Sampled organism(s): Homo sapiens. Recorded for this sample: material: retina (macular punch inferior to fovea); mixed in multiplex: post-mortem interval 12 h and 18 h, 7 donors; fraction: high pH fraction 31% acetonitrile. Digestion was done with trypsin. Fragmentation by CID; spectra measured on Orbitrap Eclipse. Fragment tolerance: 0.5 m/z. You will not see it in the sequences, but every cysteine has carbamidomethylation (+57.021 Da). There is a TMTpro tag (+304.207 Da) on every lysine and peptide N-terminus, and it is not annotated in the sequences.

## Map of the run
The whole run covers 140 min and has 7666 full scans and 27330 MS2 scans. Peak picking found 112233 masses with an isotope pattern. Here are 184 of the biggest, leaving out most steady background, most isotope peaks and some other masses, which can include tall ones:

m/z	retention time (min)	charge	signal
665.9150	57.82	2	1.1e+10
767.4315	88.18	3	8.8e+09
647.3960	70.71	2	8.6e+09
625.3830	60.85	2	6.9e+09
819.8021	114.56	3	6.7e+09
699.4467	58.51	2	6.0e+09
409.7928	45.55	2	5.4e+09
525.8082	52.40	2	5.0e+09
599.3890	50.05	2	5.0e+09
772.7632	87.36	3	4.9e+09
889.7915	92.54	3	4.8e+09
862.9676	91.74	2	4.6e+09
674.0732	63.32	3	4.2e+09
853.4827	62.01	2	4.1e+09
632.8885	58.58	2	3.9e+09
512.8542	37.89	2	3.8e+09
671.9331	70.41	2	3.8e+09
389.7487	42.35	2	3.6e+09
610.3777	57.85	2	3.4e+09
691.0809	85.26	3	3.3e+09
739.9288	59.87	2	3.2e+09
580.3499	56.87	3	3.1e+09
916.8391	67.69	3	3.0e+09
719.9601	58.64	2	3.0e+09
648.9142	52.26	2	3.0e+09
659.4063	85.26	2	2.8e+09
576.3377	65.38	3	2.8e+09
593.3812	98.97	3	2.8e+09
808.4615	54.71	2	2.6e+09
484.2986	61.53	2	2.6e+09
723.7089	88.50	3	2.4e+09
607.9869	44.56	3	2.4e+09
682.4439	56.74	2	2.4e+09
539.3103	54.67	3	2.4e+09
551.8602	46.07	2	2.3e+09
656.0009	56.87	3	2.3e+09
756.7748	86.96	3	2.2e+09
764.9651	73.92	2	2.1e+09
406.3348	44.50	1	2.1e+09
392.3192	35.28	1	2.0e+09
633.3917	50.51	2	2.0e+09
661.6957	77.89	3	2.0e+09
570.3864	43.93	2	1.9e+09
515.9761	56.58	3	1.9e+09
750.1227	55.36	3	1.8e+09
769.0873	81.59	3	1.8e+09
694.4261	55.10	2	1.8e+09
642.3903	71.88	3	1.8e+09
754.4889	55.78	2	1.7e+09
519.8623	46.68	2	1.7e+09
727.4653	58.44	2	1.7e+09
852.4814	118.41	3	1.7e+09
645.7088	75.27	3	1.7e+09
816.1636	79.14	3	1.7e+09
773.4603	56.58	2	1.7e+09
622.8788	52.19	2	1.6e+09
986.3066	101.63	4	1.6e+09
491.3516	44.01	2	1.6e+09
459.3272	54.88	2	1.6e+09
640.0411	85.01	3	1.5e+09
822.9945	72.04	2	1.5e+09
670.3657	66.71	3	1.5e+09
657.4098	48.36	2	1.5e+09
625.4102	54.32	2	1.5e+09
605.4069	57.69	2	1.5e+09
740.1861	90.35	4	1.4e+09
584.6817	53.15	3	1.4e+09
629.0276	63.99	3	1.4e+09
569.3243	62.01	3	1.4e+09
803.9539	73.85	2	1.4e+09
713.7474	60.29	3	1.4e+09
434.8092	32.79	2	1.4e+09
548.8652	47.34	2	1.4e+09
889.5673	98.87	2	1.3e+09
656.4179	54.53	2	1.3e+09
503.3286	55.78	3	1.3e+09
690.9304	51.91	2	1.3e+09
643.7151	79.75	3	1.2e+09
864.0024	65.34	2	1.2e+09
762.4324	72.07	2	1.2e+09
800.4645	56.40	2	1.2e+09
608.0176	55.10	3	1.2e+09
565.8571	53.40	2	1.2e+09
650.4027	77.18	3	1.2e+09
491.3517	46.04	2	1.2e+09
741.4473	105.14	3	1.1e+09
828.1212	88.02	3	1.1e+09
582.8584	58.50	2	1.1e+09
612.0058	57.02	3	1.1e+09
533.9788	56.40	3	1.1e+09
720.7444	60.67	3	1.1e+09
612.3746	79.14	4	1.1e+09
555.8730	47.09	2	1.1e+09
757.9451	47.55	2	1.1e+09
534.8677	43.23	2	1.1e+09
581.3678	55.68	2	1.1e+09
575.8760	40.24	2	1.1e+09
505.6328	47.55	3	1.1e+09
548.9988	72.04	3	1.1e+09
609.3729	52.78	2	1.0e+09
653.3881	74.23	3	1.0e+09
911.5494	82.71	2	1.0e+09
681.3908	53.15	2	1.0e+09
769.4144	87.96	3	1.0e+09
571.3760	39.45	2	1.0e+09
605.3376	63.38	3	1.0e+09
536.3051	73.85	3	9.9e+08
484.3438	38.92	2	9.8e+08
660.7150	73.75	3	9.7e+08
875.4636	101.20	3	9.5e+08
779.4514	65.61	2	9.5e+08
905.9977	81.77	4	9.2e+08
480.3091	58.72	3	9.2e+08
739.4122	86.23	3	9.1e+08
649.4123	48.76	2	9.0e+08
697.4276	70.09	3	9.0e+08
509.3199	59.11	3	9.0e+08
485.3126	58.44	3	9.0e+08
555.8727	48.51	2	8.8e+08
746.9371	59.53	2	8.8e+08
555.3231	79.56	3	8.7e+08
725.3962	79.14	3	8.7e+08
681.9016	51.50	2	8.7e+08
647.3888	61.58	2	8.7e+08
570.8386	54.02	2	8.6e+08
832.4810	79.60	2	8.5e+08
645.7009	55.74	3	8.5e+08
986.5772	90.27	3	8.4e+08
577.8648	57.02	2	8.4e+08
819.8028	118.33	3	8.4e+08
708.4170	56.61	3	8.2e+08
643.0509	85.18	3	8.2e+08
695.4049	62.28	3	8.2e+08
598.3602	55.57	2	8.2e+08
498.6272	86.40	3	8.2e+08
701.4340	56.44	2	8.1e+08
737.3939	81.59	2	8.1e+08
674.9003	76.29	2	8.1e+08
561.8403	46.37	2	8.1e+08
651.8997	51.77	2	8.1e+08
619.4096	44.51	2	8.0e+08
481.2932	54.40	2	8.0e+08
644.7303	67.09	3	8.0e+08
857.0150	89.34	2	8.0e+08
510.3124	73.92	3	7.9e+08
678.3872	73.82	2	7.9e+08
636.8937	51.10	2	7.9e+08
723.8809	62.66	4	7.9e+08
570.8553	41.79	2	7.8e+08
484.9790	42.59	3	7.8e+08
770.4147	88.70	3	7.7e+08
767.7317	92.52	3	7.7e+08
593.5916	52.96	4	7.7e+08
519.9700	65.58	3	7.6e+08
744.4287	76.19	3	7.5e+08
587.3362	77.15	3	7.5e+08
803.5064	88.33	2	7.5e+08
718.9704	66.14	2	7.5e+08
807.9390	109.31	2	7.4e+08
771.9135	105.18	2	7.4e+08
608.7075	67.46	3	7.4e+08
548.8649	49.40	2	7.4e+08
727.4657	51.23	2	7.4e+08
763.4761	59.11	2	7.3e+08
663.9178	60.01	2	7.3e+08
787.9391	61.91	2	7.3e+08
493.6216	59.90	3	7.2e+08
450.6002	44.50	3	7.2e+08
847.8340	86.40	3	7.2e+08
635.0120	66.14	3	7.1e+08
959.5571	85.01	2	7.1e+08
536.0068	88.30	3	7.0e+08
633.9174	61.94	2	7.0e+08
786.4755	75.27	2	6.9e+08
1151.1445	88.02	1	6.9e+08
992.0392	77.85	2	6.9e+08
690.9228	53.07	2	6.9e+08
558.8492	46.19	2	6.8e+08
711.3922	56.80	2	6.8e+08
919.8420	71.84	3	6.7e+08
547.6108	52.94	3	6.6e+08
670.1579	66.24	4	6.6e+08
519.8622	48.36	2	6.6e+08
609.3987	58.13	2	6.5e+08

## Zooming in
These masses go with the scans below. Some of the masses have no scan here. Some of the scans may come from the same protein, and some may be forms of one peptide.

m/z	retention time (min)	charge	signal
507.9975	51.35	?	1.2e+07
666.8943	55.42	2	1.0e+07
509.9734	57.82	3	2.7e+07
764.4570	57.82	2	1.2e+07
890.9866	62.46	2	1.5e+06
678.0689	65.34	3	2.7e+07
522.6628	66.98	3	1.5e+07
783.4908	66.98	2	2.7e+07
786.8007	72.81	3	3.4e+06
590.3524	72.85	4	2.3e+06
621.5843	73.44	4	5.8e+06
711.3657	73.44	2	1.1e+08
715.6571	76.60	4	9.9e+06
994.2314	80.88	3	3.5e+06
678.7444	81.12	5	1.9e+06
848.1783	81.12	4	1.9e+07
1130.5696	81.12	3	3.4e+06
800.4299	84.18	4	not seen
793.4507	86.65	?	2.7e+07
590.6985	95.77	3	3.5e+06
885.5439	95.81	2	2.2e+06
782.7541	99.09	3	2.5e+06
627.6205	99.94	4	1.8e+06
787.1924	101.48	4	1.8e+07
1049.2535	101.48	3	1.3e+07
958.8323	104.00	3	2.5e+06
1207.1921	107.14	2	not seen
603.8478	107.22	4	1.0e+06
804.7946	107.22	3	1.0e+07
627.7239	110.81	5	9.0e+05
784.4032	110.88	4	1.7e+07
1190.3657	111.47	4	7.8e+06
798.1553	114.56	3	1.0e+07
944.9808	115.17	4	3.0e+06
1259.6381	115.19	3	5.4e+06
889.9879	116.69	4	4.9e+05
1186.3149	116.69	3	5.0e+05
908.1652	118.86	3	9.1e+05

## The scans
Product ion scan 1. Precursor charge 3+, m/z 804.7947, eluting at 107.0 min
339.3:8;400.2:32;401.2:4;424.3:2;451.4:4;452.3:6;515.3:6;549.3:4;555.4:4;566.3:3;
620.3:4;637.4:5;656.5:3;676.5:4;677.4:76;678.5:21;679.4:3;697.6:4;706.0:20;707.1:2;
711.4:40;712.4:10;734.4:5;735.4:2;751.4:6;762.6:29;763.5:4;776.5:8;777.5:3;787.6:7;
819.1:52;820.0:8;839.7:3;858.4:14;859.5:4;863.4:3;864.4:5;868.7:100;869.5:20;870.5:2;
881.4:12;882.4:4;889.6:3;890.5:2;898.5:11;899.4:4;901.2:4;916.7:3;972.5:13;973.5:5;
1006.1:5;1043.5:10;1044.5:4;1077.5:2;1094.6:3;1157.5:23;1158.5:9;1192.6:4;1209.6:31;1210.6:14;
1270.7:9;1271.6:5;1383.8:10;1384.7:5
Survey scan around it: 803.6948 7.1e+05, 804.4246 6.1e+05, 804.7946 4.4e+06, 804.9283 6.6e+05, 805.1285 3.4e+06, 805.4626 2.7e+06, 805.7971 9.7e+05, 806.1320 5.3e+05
Peak labels:
- 451.4: y1 +K
- 776.5: y4 +VPE
- 889.6: y5 +L
- 734.4: b4
- 863.4: b5 +E
- 656.5: b9(2+)
- 706.0: b10(2+) +V
- 762.6: b11(2+) +L
- 819.1: b12(2+) +L
- 972.5: b15-H2O(2+)
- 677.4: y3 or b3
- 868.7: y13(2+) or b13(2+)
- 735.4: b4 iso1
- 777.5: y4 iso1
Match: CLVGEFVSDVLLVPEK (prob. 0.90)

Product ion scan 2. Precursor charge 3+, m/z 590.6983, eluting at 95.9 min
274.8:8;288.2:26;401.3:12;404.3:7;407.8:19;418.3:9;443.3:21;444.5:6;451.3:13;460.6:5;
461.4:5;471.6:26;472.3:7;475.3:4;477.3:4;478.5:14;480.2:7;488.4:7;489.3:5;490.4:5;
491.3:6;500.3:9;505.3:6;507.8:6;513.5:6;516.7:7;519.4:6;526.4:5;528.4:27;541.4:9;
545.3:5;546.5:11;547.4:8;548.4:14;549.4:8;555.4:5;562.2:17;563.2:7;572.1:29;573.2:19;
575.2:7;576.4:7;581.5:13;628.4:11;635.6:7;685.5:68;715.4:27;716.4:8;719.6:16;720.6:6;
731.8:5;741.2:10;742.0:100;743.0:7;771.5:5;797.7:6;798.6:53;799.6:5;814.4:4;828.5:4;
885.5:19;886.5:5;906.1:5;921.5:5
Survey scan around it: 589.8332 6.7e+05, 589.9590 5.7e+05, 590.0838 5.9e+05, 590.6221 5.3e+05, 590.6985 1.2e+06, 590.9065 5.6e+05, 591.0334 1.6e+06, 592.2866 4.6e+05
Peak labels:
- 288.2: y2 +LR
- 401.3: y3 +L
- 500.3: y4 +V
- 628.4: y5 +Q
- 828.5: y7 +LS
- 443.3: y8(2+) +G
- 418.3: b1 +L
- 814.4: b5
- 471.6: b7(2+) +AG
- 572.1: b9(2+) +LS
- 685.5: b11(2+) +QV
- 742.0: b12(2+) +L
- 798.6: b13(2+) +L
- 528.4: y10(2+) or b8(2+)
- 715.4: y6 or b4
- 885.5: y8 or b6
Match: LPAEVAGLSQVLLR (prob. 0.99)

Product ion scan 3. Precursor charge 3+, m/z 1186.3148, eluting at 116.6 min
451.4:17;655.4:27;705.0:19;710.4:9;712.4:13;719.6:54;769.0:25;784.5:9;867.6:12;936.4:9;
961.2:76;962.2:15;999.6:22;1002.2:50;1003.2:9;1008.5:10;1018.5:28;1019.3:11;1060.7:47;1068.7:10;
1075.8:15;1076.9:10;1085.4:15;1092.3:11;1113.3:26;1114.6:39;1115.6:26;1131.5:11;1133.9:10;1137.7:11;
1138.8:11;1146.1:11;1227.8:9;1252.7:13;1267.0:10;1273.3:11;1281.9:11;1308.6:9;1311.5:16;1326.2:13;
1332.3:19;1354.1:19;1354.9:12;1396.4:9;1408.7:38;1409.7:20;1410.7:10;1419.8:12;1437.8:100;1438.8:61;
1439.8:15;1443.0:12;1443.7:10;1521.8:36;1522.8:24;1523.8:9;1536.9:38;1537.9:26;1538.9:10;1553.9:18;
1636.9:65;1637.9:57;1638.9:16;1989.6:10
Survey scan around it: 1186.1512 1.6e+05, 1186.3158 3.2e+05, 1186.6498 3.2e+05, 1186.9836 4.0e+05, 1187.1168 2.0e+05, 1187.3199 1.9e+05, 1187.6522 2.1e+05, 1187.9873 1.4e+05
Peak labels:
- 451.4: y1 +K
- 655.4: y3 +GF
- 784.5: y4 +E
- 999.6: y7 +GGT
- 1114.6: y8 +D
- 1227.8: y9 +I
- 1437.8: y11 +PL
- 719.6: y11(2+)
- 1536.9: y12 +V
- 769.0: y12(2+)
- 961.2: y16(2+)
- 1018.5: y17(2+) +D
- 1008.5: b6
- 1137.7: b7 +E
- 1252.7: b8 +D
- 1408.7: b10 +GV
- 705.0: b10(2+)
- 1521.8: b11 +L
- 1636.9: b12 +D
- 1060.7: b17(2+)
- 1308.6: b22(2+)
- 1553.9: b27(2+)
- 1419.8: y11-H2O
- 1002.2: b16-H2O(2+)
- 1443.0: b25-H2O(2+)
- 867.6: b13(2+) or y5-H2O
- 1115.6: y8 iso1
- 1409.7: b10 iso1
- 1438.8: y11 iso1
- 1522.8: b11 iso1
- 1537.9: y12 iso1
- 1637.9: b12 iso1
Match: ISLLNYEDGVLDPSSIVPLIDGGTEGFK (prob. 0.99)

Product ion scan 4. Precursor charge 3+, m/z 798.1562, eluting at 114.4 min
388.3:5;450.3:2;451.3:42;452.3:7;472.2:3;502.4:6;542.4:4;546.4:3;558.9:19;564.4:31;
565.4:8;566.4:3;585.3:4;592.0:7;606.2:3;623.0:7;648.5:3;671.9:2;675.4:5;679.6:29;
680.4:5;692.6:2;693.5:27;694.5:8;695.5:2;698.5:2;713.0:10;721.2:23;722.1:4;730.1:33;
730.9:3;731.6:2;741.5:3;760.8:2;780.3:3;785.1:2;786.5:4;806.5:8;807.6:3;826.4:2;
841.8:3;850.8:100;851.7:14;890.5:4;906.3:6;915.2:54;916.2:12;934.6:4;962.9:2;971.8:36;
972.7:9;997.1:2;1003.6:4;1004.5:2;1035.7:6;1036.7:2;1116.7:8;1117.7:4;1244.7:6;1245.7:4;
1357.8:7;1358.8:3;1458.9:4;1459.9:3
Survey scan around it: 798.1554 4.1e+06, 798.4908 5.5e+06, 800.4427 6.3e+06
Peak labels:
- 451.3: y1 +K
- 564.4: y2 +L
- 693.5: y3 +E
- 806.5: y4 +L
- 934.6: y5 +Q
- 1035.7: y6 +T
- 890.5: b5
- 1003.6: b6 +L
- 1116.7: b7 +L
- 558.9: b7(2+)
- 1244.7: b8 +Q
- 623.0: b8(2+)
- 1357.8: b9 +L
- 679.6: b9(2+)
- 1458.9: b10 +T
- 730.1: b10(2+)
- 850.8: b12(2+) +QL
- 915.2: b13(2+) +E
- 971.8: b14(2+) +L
- 546.4: y2-H2O
- 675.4: y3-H2O
- 721.2: b10-H2O(2+)
- 452.3: y1 iso1
- 565.4: y2 iso1
- 694.5: y3 iso1
- 1004.5: b6 iso1
- 1036.7: y6 iso1
- 1117.7: b7 iso1
- 1245.7: b8 iso1
- 1358.8: b9 iso1
- 1459.9: b10 iso1
Match: LIETELLQLTQLELK (prob. 0.99)

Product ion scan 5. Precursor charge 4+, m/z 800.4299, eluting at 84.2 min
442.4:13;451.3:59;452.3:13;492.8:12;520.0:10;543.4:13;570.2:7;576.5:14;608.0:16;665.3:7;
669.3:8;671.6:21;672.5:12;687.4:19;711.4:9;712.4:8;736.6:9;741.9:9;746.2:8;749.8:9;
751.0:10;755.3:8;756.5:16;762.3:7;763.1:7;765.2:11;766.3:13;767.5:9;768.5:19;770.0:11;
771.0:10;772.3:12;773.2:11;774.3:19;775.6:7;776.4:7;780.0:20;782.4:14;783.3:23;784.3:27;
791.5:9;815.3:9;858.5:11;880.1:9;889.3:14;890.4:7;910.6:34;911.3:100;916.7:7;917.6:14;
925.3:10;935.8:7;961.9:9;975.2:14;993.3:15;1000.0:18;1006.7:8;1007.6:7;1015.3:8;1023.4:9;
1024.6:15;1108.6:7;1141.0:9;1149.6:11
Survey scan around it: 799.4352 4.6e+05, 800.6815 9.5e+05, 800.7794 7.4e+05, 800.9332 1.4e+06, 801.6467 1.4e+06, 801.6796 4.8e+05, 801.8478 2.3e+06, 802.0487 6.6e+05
Peak labels:
- 451.3: y1 +K
- 736.6: y7(2+)
- 880.1: y10(2+) +EAS
- 1024.6: y13(2+) +SDS
- 916.7: y19(3+)
- 925.3: b5
- 993.3: b15(2+)
- 910.6: y19-H2O(3+)
Match: FNPFDLISDSEASQEETTKK (prob. 0.99)

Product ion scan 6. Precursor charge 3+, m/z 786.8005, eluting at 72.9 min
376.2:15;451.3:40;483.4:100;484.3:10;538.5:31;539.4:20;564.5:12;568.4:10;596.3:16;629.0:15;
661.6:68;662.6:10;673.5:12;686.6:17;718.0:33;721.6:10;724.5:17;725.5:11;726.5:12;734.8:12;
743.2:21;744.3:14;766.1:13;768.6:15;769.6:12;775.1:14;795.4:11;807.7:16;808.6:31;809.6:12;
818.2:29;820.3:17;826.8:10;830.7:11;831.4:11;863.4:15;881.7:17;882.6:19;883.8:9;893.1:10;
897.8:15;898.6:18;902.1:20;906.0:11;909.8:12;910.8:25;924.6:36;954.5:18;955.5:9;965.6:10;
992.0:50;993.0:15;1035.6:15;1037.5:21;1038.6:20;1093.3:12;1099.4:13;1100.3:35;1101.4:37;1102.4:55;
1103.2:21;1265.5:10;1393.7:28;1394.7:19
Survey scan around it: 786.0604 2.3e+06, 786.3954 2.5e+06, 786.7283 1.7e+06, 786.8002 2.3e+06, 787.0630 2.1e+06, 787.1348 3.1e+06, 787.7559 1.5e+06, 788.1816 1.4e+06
Peak labels:
- 451.3: y1 +K
- 564.5: y2 +I
- 724.5: y3 +C
- 795.4: y4 +A
- 924.6: y5 +E
- 1037.5: y6 +L
- 1393.7: y10
- 965.6: b3 +KLN(deam)
- 483.4: b3(2+)
- 661.6: b7(2+)
- 718.0: b8(2+) +L
- 818.2: b10(2+) +EA
- 954.5: b12(2+) +CI
- 1394.7: y10 iso1
Match: KLN(deam)GLADLEACIK (prob. 0.98)

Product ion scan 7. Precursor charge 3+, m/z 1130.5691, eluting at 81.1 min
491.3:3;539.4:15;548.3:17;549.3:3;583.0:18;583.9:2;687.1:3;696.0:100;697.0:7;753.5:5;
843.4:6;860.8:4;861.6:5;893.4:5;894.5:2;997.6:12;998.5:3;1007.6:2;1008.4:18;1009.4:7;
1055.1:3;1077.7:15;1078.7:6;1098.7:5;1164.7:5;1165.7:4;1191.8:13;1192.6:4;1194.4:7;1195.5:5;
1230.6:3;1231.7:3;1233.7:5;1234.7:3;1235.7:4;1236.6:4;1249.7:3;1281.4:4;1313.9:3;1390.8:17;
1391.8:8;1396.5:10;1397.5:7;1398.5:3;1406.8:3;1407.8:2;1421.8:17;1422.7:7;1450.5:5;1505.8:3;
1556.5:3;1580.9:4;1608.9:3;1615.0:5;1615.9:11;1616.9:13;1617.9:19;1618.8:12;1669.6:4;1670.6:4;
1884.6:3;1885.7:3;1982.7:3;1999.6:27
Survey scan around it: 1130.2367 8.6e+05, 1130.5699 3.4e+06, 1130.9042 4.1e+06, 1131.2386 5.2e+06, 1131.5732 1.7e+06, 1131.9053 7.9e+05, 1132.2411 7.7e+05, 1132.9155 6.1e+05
Peak labels:
- 548.3: y2 +PK
- 1077.7: y4 +PK
- 539.4: y4(2+)
- 1164.7: y5 +S
- 583.0: y5(2+)
- 1390.8: y7 +PE
- 696.0: y7(2+)
- 1505.8: y8 +D
- 753.5: y8(2+)
- 860.8: y10(2+) +SQ
- 997.6: y12(2+) +CL
- 1055.1: y13(2+) +D
- 1098.7: y14(2+) +S
- 1191.8: y15(2+) +W
- 1406.8: y18(2+) +WED
- 491.3: b1 +W
- 893.4: b4 +SWE
- 1008.4: b5 +D
- 1194.4: b6 +W
- 1281.4: b7 +S
- 1396.5: b8 +D
- 1556.5: b9 +C
- 1669.6: b10 +L
- 1884.6: b12 +SQ
- 1999.6: b13 +D
- 1421.8: b18(2+)
- 1615.9: y9-H2O
- 1616.9: y9-NH3
- 549.3: y2 iso1
- 894.5: b4 iso1
- 1009.4: b5 iso1
- 1078.7: y4 iso1
- 1165.7: y5 iso1
- 1195.5: b6 iso1
- 1391.8: y7 iso1
- 1397.5: b8 iso1
- 1670.6: b10 iso1
- 1885.7: b12 iso1
Match: WSWEDWSDCLSQDPESPKPK (prob. 0.99)

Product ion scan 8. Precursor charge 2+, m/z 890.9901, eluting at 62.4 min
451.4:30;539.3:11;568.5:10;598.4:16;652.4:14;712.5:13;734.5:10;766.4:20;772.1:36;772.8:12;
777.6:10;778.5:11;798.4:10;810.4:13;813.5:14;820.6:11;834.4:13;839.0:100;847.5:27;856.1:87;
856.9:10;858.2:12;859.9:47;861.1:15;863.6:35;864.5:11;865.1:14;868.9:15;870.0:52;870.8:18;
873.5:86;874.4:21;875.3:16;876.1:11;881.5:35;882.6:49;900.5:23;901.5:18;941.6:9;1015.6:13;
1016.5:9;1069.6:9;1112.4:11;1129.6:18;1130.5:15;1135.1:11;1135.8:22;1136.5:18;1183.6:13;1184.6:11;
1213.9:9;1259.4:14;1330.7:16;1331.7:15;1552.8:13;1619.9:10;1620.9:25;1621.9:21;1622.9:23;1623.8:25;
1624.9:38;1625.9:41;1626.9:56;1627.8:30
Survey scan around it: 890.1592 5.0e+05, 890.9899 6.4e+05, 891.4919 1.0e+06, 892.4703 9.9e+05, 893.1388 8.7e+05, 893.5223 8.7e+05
Peak labels:
- 451.4: y1 +K
- 598.4: y2 +F
- 712.5: y3 +N
- 813.5: y4 +T
- 900.5: y5 +S
- 1015.6: y6 +D
- 1129.6: y7 +N
- 539.3: b2 +SF
- 652.4: b3 +L
- 766.4: b4 +N
- 881.5: b5 +D
- 1069.6: b7 +ST
- 1183.6: b8 +N
- 1330.7: b9 +F
- 863.6: b5-H2O
- 1016.5: y6 iso1
- 1130.5: y7 iso1
- 1184.6: b8 iso1
- 1331.7: b9 iso1
Match: SFLNDSTNFK (prob. 0.99)

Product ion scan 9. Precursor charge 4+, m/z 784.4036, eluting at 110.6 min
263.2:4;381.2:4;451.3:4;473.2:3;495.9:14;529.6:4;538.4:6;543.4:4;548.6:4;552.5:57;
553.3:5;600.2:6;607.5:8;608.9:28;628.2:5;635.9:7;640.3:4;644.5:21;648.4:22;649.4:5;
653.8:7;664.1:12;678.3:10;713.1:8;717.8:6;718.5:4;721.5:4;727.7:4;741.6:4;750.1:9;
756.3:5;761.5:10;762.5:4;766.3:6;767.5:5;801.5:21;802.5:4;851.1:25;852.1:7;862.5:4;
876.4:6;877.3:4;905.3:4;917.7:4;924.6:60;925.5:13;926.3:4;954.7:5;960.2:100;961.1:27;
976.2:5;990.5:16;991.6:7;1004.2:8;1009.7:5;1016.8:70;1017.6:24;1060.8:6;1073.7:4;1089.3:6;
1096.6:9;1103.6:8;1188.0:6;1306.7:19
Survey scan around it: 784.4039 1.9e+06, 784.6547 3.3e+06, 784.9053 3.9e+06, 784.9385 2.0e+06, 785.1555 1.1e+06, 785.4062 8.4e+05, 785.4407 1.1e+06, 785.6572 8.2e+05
Peak labels:
- 718.5: y5
- 664.1: y10(2+)
- 721.5: y11(2+) +D
- 801.5: y12(2+) +C
- 851.1: y13(2+) +V
- 924.6: y14(2+) +F
- 960.2: y15(2+) +A
- 1016.8: y16(2+) +L
- 678.3: y16(3+)
- 648.4: b3 +DEV
- 761.5: b4 +L
- 876.4: b5 +D
- 990.5: b6 +N
- 495.9: b6(2+)
- 1103.6: b7 +L
- 552.5: b7(2+)
- 608.9: b8(2+) +L
- 644.5: b9(2+) +A
- 649.4: b3 iso1
- 762.5: b4 iso1
- 877.3: b5 iso1
- 991.6: b6 iso1
Match: DEVLDNLLAFVCDIRPEIHENYR (prob. 0.99)

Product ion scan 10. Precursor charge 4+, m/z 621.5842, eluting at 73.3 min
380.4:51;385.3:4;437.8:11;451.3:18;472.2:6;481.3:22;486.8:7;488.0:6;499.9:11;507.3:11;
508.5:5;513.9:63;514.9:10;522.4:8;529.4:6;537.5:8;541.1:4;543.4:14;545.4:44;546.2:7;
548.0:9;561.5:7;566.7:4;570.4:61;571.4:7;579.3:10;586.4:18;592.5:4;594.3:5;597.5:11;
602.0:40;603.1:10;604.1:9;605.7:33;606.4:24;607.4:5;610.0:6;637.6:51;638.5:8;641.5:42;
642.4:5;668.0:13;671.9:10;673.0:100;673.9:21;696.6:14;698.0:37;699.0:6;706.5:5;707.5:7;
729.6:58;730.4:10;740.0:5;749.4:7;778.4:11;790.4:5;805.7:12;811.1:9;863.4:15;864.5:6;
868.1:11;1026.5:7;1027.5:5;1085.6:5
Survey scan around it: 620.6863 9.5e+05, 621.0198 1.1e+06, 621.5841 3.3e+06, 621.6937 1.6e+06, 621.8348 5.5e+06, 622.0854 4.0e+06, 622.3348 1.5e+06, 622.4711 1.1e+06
Peak labels:
- 380.4: y6(2+)
- 437.8: y7(2+) +D
- 545.4: y9(2+) +QS
- 602.0: y10(2+) +L
- 637.6: y11(2+) +A
- 673.0: y12(2+) +A
- 729.6: y13(2+) +L
- 811.1: y14(2+) +Y
- 868.1: y15(2+) +N
- 579.3: y15(3+)
- 507.3: b2 +MA
- 749.4: b4 +LE
- 863.4: b5 +N
- 1026.5: b6 +Y
- 513.9: b6(2+)
- 570.4: b7(2+) +L
- 641.5: b9(2+) +AA
- 698.0: b10(2+) +L
- 805.7: b12(2+) +QS
- 592.5: a3
- 864.5: b5 iso1
- 1027.5: b6 iso1
Match: MALENYLAALQSDPPRPHR (prob. 0.99)

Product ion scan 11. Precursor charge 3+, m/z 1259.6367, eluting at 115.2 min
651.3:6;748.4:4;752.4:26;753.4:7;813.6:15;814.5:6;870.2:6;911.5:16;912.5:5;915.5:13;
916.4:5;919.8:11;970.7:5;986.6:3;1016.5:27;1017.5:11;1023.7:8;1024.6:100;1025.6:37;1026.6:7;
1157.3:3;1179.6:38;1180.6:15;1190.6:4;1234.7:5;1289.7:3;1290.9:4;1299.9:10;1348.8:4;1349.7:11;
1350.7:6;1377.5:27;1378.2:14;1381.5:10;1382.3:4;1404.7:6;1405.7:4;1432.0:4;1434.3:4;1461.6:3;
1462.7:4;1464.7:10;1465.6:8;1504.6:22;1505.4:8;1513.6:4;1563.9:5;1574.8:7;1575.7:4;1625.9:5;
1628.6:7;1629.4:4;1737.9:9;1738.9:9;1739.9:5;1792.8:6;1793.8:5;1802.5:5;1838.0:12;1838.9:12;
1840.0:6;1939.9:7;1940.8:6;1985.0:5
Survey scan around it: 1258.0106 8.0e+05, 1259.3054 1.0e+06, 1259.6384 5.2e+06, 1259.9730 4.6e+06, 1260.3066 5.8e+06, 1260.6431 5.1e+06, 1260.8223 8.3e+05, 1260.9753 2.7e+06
Peak labels:
- 651.3: y5
- 752.4: y6 +T
- 915.5: y7 +Y
- 1016.5: y8 +T
- 1179.6: y9 +Y
- 1349.7: y11 +GL
- 1464.7: y12 +D
- 1792.8: y15 +NDV
- 1939.9: y16 +F
- 970.7: y16(2+)
- 1377.5: y23(2+)
- 748.4: b5
- 911.5: b6 +Y
- 1024.6: b7 +I
- 1234.7: b9 +PL
- 1348.8: b10 +N
- 1462.7: b11 +N
- 1625.9: b12 +Y
- 813.6: b12(2+)
- 1838.0: b14 +LV
- 919.8: b14(2+)
- 1985.0: b15 +F
- 1157.3: b18(2+) +NDV
- 1299.9: b21(2+) +DGL
- 1381.5: b22(2+) +Y
- 1432.0: b23(2+) +T
- 1290.9: b21-H2O(2+)
- 1504.6: b24-H2O(2+)
- 753.4: y6 iso1
- 912.5: b6 iso1
- 916.4: y7 iso1
- 1017.5: y8 iso1
- 1025.6: b7 iso1
- 1180.6: y9 iso1
- 1350.7: y11 iso1
- 1465.6: y12 iso1
- 1793.8: y15 iso1
- 1838.9: b14 iso1
- 1940.8: y16 iso1
Match: IATSAYIPLNNYLVFNDVDGLYTYTFEAER (prob. 0.99)

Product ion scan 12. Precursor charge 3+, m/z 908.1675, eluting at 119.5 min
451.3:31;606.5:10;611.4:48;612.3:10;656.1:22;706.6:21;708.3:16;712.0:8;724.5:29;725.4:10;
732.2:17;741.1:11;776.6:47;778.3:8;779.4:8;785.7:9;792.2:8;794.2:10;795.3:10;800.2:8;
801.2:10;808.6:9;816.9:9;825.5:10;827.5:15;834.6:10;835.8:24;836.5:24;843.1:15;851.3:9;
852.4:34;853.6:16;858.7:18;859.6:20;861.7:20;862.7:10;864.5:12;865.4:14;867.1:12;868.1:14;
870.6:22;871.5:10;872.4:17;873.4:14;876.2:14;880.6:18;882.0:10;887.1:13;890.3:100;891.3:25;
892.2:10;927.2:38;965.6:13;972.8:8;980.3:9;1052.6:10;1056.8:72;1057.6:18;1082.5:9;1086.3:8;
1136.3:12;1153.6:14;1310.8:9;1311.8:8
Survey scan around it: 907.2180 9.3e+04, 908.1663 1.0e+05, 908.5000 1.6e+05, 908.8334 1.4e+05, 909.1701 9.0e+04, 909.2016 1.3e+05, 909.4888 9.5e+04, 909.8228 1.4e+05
Peak labels:
- 451.3: y1 +K
- 611.4: y2 +C
- 724.5: y3 +I
- 852.4: y4 +Q
- 965.6: y5 +L
- 1052.6: y6 +S
- 1153.6: y7 +T
- 1082.5: b7
- 1310.8: b9 +EV
- 656.1: b9(2+)
- 706.6: b10(2+) +T
- 785.7: b12(2+) +SA
- 1056.8: b17(2+)
- 776.6: b12-H2O(2+)
- 870.6: b14-H2O(2+)
- 927.2: b15-H2O(2+)
- 612.3: y2 iso1
- 725.4: y3 iso1
- 853.6: y4 iso1
Match: TTSDLFLEVTSATSLQICK (prob. 0.99)

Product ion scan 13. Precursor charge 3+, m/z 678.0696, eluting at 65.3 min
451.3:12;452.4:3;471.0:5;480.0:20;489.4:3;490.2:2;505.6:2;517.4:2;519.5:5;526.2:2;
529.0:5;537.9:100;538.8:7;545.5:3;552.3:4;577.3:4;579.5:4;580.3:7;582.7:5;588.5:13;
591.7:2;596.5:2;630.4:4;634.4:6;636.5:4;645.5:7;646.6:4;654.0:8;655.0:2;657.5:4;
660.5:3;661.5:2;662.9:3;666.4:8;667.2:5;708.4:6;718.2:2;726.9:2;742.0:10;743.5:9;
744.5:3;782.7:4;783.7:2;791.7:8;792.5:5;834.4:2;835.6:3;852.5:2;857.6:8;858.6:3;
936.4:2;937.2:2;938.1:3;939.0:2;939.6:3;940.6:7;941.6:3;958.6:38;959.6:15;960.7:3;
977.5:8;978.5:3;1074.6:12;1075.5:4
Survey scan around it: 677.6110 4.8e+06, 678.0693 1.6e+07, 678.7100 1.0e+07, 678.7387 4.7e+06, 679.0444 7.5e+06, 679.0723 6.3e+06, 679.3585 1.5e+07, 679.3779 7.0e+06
Peak labels:
- 451.3: y1 +K
- 580.3: y2 +E
- 708.4: y3 +Q
- 977.5: y6 +PGD
- 1074.6: y7 +P
- 537.9: y7(2+)
- 588.5: y8(2+) +T
- 517.4: b2 +LV
- 630.4: b3 +L
- 743.5: b4 +I
- 857.6: b5 +N
- 958.6: b6 +T
- 480.0: b6(2+)
- 791.7: b12(2+)
- 940.6: b6-H2O
- 452.4: y1 iso1
- 744.5: b4 iso1
- 858.6: b5 iso1
- 959.6: b6 iso1
- 978.5: y6 iso1
- 1075.5: y7 iso1
Match: LVLINTPPGDQEK (prob. 0.99)

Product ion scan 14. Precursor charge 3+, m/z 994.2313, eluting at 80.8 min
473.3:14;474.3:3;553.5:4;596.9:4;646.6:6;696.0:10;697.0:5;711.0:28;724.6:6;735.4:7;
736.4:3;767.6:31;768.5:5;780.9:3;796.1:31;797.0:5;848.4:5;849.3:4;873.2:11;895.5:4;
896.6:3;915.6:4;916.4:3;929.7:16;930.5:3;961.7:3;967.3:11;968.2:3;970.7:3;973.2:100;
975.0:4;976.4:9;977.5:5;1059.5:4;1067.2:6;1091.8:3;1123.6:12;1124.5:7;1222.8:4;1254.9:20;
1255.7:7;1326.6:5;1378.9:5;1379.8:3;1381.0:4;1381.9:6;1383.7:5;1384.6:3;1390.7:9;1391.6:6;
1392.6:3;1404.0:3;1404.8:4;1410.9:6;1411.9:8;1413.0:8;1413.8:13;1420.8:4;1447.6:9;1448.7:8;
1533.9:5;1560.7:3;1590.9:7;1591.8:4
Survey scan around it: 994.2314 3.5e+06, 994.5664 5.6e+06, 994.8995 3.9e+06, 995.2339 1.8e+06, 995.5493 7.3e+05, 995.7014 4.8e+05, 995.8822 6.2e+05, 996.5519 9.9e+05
Peak labels:
- 473.3: y4
- 735.4: y6 +FD
- 848.4: y7 +I
- 976.4: y9 +GA
- 1123.6: y10 +M(ox)
- 1390.7: y13 +PGI
- 696.0: y13(2+)
- 1447.6: y14 +G
- 724.6: y14(2+)
- 780.9: y15(2+) +L
- 895.5: b3 +TGK
- 596.9: b6(2+) +PLS
- 1420.8: b8 +VE
- 711.0: b8(2+)
- 1533.9: b9 +L
- 767.6: b9(2+)
- 1590.9: b10 +G
- 796.1: b10(2+)
- 873.2: b12(2+) +PG
- 929.7: b13(2+) +I
- 1067.2: b16(2+) +M(ox)GA
- 1254.9: b19(2+) +IFD
- 474.3: y4 iso1
- 736.4: y6 iso1
- 977.5: y9 iso1
- 1124.5: y10 iso1
- 1391.6: y13 iso1
- 1448.7: y14 iso1
- 1591.8: b10 iso1
Match: TGKPLSVELGPGIM(ox)GAIFDGIQR (prob. 0.98)

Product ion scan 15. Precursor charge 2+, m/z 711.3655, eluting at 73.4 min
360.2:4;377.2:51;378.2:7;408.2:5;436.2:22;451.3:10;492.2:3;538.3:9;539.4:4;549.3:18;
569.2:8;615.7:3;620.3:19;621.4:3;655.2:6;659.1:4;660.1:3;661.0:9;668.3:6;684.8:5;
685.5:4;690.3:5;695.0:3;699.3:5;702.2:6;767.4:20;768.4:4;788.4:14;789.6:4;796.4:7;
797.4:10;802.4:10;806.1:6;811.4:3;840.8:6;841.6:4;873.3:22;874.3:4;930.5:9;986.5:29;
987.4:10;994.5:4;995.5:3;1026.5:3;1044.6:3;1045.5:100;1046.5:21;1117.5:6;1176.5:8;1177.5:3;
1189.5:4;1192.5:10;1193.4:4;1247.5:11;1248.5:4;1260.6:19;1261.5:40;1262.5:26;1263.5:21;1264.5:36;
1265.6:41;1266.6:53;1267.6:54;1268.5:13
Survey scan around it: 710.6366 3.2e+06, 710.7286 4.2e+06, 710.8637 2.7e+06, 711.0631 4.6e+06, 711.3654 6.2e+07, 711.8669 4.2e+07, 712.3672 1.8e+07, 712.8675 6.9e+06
Peak labels:
- 377.2: y3 +MAR
- 492.2: y4 +D
- 655.2: y5 +Y
- 802.4: y6 +F
- 873.3: y7 +A
- 986.5: y8 +I
- 436.2: b1 +M
- 549.3: b2 +I
- 620.3: b3 +A
- 767.4: b4 +F
- 930.5: b5 +Y
- 1045.5: b6 +D
- 1176.5: b7 +M
- 1247.5: b8 +A
- 360.2: y3-NH3
- 408.2: a1
- 378.2: y3 iso1
- 621.4: b3 iso1
- 768.4: b4 iso1
- 874.3: y7 iso1
- 987.4: y8 iso1
- 1046.5: b6 iso1
- 1177.5: b7 iso1
- 1248.5: b8 iso1
Match: MIAFYDMAR (prob. 0.99)

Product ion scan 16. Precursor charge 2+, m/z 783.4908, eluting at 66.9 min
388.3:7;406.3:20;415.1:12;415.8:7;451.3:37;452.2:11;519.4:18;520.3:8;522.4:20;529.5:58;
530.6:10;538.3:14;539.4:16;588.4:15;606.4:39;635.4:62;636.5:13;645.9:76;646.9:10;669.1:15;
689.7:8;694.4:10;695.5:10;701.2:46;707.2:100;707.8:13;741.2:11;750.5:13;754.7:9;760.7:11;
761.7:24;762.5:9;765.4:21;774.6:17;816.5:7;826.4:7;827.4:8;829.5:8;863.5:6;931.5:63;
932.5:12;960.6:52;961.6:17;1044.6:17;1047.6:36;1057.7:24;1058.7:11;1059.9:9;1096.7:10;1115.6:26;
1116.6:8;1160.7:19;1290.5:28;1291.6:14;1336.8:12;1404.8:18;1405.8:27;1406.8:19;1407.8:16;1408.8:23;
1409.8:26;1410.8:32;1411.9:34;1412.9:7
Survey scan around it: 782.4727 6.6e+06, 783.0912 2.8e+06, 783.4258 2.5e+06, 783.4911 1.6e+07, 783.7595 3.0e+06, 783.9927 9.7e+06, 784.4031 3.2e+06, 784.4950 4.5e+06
Peak labels:
- 451.3: y1 +K
- 522.4: y2 +A
- 635.4: y3 +L
- 750.5: y4 +D
- 863.5: y5 +L
- 960.6: y6 +P
- 1047.6: y7 +S
- 1160.7: y8 +I
- 406.3: b1 +T
- 519.4: b2 +I
- 606.4: b3 +S
- 816.5: b5 +PL
- 931.5: b6 +D
- 1044.6: b7 +L
- 1115.6: b8 +A
- 588.4: b3-H2O
- 774.6: precursor-H2O(2+)
- 452.2: y1 iso1
- 520.3: b2 iso1
- 636.5: y3 iso1
- 932.5: b6 iso1
- 961.6: y6 iso1
- 1116.6: b8 iso1
Match: TISPLDLAK (prob. 0.99)

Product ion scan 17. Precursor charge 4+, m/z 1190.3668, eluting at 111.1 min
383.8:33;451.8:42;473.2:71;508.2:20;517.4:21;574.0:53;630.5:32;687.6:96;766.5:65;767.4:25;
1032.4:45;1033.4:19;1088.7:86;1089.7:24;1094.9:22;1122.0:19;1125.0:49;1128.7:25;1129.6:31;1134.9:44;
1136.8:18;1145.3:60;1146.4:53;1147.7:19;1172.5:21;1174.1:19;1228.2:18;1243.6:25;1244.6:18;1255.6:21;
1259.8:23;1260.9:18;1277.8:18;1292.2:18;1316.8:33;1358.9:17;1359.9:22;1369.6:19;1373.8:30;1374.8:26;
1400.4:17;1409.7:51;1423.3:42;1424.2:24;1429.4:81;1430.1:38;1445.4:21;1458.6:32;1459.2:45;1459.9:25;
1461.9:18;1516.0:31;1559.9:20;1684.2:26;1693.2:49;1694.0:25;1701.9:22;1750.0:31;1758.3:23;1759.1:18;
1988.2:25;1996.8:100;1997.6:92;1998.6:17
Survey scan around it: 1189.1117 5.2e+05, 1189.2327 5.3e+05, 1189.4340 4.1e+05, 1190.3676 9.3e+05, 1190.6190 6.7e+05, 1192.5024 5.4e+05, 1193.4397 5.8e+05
Peak labels:
- 473.2: y4
- 766.5: y7 +PPV
- 383.8: y7(2+)
- 1129.6: y10 +DM(ox)T
- 1243.6: y11 +N
- 1693.2: y31(2+)
- 1750.0: y32(2+) +N
- 517.4: b6(2+)
- 574.0: b7(2+) +I
- 1259.8: b8 +L
- 630.5: b8(2+)
- 1373.8: b9 +N
- 687.6: b9(2+)
- 1032.4: b15(2+)
- 1088.7: b16(2+) +I
- 1145.3: b17(2+) +L
- 1359.9: b21(2+)
- 1409.7: b22(2+) +V
- 1459.2: b23(2+) +V
- 1516.0: b24(2+) +N
- 1701.9: b28(2+)
- 1758.3: b29(2+) +L
- 1996.8: b33(2+)
- 1400.4: b22-H2O(2+)
- 767.4: y7 iso1
- 1244.6: y11 iso1
- 1260.9: b8 iso1
- 1374.8: b9 iso1
Match: THLYTLILNPDNSFEILVDQSVVNSGNLLNDM(ox)TPPVNPSR selected as M+1 (prob. 0.50); alternatively THLYTLILNPDN(deam)SFEILVDQSVVNSGNLLNDM(ox)TPPVNPSR (prob. 0.15); alternatively THLYTLILNPDNSFEILVDQ(deam)SVVNSGNLLNDM(ox)TPPVNPSR (prob. 0.10); alternatively THLYTLILN(deam)PDNSFEILVDQSVVNSGNLLNDM(ox)TPPVNPSR (prob. 0.05)

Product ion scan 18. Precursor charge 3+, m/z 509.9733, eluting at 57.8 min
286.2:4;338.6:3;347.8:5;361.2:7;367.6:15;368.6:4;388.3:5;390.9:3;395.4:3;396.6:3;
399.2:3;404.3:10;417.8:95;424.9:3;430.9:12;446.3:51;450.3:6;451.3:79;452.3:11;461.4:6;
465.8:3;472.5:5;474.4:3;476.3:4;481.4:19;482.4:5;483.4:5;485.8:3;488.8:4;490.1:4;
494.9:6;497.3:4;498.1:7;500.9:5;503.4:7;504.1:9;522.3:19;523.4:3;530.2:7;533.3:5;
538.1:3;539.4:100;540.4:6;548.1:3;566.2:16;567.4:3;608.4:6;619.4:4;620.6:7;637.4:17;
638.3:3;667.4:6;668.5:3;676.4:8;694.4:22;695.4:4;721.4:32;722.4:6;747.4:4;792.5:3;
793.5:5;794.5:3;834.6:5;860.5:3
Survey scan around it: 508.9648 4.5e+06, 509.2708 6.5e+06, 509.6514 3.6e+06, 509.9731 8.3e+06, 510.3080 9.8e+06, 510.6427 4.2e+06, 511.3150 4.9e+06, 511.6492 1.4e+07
Peak labels:
- 451.3: y1 +K
- 522.3: y2 +A
- 637.4: y3 +D
- 694.4: y4 +G
- 404.3: y5(2+) +L
- 608.4: b3 +TAM
- 721.4: b4 +L
- 834.6: b5 +L
- 417.8: b5(2+)
- 446.3: b6(2+) +G
- 539.4: b8(2+) +DA
- 619.4: y3-H2O
- 452.3: y1 iso1
- 523.4: y2 iso1
- 638.3: y3 iso1
- 695.4: y4 iso1
- 722.4: b4 iso1
Match: TAMLLGDAK (prob. 0.99)

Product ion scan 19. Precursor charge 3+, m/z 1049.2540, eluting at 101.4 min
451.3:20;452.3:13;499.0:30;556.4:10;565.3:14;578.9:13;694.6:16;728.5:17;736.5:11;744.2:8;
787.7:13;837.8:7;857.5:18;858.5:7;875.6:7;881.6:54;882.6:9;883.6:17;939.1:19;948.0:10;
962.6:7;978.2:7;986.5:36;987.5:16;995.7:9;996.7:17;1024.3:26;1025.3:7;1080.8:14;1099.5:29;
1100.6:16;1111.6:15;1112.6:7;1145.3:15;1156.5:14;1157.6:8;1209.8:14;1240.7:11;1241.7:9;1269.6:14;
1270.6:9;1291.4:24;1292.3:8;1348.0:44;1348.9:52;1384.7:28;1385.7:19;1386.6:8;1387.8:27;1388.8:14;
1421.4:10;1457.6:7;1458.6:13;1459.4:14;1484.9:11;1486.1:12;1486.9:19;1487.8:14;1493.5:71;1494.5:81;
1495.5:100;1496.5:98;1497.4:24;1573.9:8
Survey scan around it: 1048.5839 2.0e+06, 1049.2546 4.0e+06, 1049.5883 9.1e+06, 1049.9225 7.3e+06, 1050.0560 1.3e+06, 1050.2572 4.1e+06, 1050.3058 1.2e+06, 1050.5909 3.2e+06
Peak labels:
- 451.3: y1 +K
- 883.6: y2 +K
- 996.7: y3 +L
- 499.0: y3(2+)
- 1111.6: y4 +D
- 556.4: y4(2+)
- 1240.7: y5 +E
- 1387.8: y6 +F
- 694.6: y6(2+)
- 1486.9: y7 +V
- 744.2: y7(2+)
- 1573.9: y8 +S
- 787.7: y8(2+)
- 837.8: y9(2+) +T
- 881.6: y10(2+) +S
- 939.1: y11(2+) +D
- 995.7: y12(2+) +L
- 1024.3: y13(2+) +G
- 1080.8: y14(2+) +L
- 1145.3: y15(2+) +E
- 1209.8: y16(2+) +E
- 1291.4: y17(2+) +Y
- 1348.0: y18(2+) +L
- 565.3: b2 +FL
- 728.5: b3 +Y
- 857.5: b4 +E
- 986.5: b5 +E
- 1099.5: b6 +L
- 1156.5: b7 +G
- 1269.6: b8 +L
- 1384.7: b9 +D
- 736.5: b10(2+) +S
- 858.5: b4 iso1
- 987.5: b5 iso1
- 1100.6: b6 iso1
- 1112.6: y4 iso1
- 1157.6: b7 iso1
- 1241.7: y5 iso1
- 1270.6: b8 iso1
- 1385.7: b9 iso1
- 1388.8: y6 iso1
- 1487.8: y7 iso1
Match: FLYEELGLDSTSVFEDLKK (prob. 0.99)

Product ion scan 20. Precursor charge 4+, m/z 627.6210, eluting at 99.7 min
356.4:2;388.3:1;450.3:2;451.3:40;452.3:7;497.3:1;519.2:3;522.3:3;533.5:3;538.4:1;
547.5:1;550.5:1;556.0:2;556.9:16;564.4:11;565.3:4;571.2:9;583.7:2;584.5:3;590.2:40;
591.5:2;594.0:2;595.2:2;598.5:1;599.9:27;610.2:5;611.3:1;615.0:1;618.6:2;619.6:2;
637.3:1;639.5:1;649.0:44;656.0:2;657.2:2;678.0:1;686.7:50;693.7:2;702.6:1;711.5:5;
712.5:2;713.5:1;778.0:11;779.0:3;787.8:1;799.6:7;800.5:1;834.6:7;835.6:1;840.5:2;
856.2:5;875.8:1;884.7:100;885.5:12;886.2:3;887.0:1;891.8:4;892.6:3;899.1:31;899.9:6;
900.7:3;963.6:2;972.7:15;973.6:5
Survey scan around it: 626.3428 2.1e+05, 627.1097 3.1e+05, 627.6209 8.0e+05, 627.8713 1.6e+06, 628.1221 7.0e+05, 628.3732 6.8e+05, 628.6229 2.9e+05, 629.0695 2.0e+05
Peak labels:
- 451.3: y1 +K
- 564.4: y2 +L
- 711.5: y3 +F
- 886.2: y12(2+)
- 778.0: b8(2+)
- 834.6: b9(2+) +I
- 899.1: b10(2+) +E
- 972.7: b11(2+) +F
- 590.2: b5(2+) or y7-H2O(2+)
- 452.3: y1 iso1
- 565.3: y2 iso1
- 712.5: y3 iso1
Match: KIESLMDEIEFLK (prob. 0.99)

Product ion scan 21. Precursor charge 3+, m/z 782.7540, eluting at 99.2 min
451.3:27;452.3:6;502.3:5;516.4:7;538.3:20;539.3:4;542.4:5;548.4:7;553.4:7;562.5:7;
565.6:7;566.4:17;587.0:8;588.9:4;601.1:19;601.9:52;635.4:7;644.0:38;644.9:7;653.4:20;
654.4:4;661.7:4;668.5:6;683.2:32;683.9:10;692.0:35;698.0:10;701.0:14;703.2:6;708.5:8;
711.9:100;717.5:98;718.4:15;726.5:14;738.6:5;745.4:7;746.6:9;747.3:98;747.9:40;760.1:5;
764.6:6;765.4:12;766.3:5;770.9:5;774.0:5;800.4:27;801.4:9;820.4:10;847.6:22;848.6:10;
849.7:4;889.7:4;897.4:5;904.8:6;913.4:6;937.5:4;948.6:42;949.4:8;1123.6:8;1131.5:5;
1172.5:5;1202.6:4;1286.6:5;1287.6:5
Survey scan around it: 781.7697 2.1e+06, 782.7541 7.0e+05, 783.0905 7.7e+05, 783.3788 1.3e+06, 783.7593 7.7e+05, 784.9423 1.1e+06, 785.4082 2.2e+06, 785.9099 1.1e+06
Peak labels:
- 451.3: y1 +K
- 538.3: y2 +S
- 653.4: y3 +D
- 800.4: y4 +F
- 913.4: y5 +I
- 937.5: b5
- 1123.6: b7 +GE
- 562.5: b7(2+)
- 1286.6: b8 +Y
- 644.0: b8(2+)
- 717.5: b9(2+) +F
- 774.0: b10(2+) +I
- 847.6: b11(2+) +F
- 948.6: b13(2+) +DS
- 708.5: b9-H2O(2+)
- 452.3: y1 iso1
- 539.3: y2 iso1
- 654.4: y3 iso1
- 801.4: y4 iso1
- 1287.6: b8 iso1
Match: LYENLGEYFIFDSK (prob. 0.90)

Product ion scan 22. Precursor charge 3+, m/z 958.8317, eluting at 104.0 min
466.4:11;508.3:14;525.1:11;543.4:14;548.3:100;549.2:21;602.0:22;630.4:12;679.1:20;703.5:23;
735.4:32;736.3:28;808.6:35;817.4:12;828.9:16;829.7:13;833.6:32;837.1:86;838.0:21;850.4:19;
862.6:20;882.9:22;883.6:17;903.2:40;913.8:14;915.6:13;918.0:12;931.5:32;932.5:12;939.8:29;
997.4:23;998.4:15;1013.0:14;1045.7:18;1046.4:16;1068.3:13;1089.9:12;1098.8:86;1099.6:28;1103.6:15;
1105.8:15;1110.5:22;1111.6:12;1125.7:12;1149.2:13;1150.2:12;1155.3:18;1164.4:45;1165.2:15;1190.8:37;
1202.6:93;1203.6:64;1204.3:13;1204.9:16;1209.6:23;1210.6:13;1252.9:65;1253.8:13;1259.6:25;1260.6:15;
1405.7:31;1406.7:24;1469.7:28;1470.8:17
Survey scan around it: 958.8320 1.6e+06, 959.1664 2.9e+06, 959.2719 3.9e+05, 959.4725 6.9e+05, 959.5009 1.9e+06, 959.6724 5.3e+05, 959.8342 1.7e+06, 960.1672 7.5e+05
Peak labels:
- 548.3: y4
- 736.3: y6 +GM
- 850.4: y7 +N
- 997.4: y8 +F
- 1110.5: y9 +L
- 1209.6: y10 +V
- 1405.7: y12 +PV
- 703.5: y12(2+)
- 808.6: y14(2+) +PL
- 837.1: y15(2+) +G
- 525.1: b2 +GY
- 817.4: b4 +YE
- 1103.6: b7 +QTG
- 1202.6: b8 +V
- 1259.6: b9 +G
- 1469.7: b11 +PL
- 735.4: b11(2+)
- 833.6: b13(2+) +PV
- 882.9: b14(2+) +V
- 939.8: b15(2+) +L
- 1013.0: b16(2+) +F
- 1098.8: b18(2+) +NG
- 1164.4: b19(2+) +M
- 1155.3: b19-H2O(2+)
- 549.2: y4 iso1
- 998.4: y8 iso1
- 1111.6: y9 iso1
- 1203.6: b8 iso1
- 1210.6: y10 iso1
- 1260.6: b9 iso1
- 1406.7: y12 iso1
- 1470.8: b11 iso1
Match: GYYEQTGVGPLPVVLFNGMPFER (prob. 0.99)

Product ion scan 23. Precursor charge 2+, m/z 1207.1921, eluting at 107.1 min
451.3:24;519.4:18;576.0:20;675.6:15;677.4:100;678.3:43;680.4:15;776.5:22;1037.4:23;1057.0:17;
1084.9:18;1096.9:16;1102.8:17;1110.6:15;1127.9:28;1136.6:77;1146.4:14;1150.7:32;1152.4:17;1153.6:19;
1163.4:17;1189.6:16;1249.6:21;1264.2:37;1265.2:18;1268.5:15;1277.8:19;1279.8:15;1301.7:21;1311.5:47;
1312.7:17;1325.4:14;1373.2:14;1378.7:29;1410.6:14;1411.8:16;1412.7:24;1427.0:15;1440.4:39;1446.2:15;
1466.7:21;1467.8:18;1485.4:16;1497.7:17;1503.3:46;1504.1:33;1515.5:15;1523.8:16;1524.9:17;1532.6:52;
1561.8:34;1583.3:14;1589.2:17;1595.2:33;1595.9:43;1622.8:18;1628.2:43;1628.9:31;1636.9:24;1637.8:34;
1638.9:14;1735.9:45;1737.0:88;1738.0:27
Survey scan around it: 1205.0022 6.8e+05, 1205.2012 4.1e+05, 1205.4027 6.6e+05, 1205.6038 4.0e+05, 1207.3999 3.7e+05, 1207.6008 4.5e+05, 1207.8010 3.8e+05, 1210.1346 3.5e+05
Peak labels:
- 451.3: y1 +K
- 776.5: y4 +VPE
- 1735.9: y13
- 1311.5: b9
- 1410.6: b10 +V
- 1523.8: b11 +L
- 1636.9: b12 +L
- 677.4: y3 or b3
- 1524.9: b11 iso1
Match: CLVGEFVSDVLLVPEK selected as M+1 (prob. 0.30)

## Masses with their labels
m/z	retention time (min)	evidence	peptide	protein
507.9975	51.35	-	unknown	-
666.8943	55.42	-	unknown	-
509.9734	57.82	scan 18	TAMLLGDAK	NNT
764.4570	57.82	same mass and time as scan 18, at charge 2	TAMLLGDAK	NNT
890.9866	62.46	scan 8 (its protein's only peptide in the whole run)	SFLNDSTNFK	DCUN1D4 (rests on one peptide)
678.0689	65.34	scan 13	LVLINTPPGDQEK	HYI
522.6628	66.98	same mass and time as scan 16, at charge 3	TISPLDLAK	PCBP1
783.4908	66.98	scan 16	TISPLDLAK	PCBP1
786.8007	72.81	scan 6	KLN(deam)GLADLEACIK	PREPL
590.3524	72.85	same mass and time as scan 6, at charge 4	KLN(deam)GLADLEACIK	PREPL
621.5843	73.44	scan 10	MALENYLAALQSDPPRPHR	APLP2
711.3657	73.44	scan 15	MIAFYDMAR	ATP6V1A
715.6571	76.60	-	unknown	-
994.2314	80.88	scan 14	TGKPLSVELGPGIM(ox)GAIFDGIQR	ATP6V1A
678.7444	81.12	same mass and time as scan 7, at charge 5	WSWEDWSDCLSQDPESPKPK	NCBP1
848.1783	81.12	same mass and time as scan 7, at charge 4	WSWEDWSDCLSQDPESPKPK	NCBP1
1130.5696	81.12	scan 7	WSWEDWSDCLSQDPESPKPK	NCBP1
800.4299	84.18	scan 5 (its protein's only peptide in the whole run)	FNPFDLISDSEASQEETTKK	PCLO (rests on one peptide)
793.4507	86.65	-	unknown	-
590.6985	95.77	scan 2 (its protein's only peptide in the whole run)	LPAEVAGLSQVLLR	POMT2 (rests on one peptide)
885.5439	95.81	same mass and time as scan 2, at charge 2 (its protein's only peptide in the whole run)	LPAEVAGLSQVLLR	POMT2 (rests on one peptide)
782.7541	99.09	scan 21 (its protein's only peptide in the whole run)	LYENLGEYFIFDSK	DIAPH2 (rests on one peptide)
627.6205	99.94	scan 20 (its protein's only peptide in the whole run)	KIESLMDEIEFLK	PRPH (rests on one peptide)
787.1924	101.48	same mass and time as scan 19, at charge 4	FLYEELGLDSTSVFEDLKK	PREPL
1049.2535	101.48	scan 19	FLYEELGLDSTSVFEDLKK	PREPL
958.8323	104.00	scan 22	GYYEQTGVGPLPVVLFNGMPFER	UGGT1
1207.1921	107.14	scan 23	CLVGEFVSDVLLVPEK selected as M+1 (only a guess)	APLP2, if the peptide is right
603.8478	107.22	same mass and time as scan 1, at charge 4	CLVGEFVSDVLLVPEK	APLP2
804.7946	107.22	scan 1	CLVGEFVSDVLLVPEK	APLP2
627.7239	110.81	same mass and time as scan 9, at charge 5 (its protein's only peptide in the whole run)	DEVLDNLLAFVCDIRPEIHENYR	ATP6V1G1 (rests on one peptide)
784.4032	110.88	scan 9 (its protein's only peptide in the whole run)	DEVLDNLLAFVCDIRPEIHENYR	ATP6V1G1 (rests on one peptide)
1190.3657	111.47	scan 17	THLYTLILNPDNSFEILVDQSVVNSGNLLNDM(ox)TPPVNPSR selected as M+1 (uncertain)	CANX, if the peptide is right
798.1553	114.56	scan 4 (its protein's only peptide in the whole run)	LIETELLQLTQLELK	LRSAM1 (rests on one peptide)
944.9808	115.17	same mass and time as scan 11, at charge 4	IATSAYIPLNNYLVFNDVDGLYTYTFEAER	UBA3
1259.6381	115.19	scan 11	IATSAYIPLNNYLVFNDVDGLYTYTFEAER	UBA3
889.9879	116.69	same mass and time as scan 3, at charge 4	ISLLNYEDGVLDPSSIVPLIDGGTEGFK	UBA3
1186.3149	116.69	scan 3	ISLLNYEDGVLDPSSIVPLIDGGTEGFK	UBA3
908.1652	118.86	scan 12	TTSDLFLEVTSATSLQICK	LRRC47

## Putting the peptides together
- Scans 1 and 10: 2 peptides of Amyloid beta precursor like protein 2 (APLP2, Q06481). These scans cover residues 133-148 and 470-488 of its 763 residues. Scan 23 may belong here too.
- Scans 3 and 11: 2 peptides of NEDD8-activating enzyme E1 catalytic subunit (UBA3, Q8TBC4). These scans cover residues 180-207 and 331-360 of its 463 residues.
- Scans 6 and 19: 2 peptides of Prolyl endopeptidase-like (PREPL, Q4J6C6). These scans cover residues 528-540 and 705-723 of its 727 residues.
- Scans 14 and 15: 2 peptides of V-type proton ATPase catalytic subunit A (ATP6V1A, P38606). These scans cover residues 82-104 and 544-552 of its 617 residues.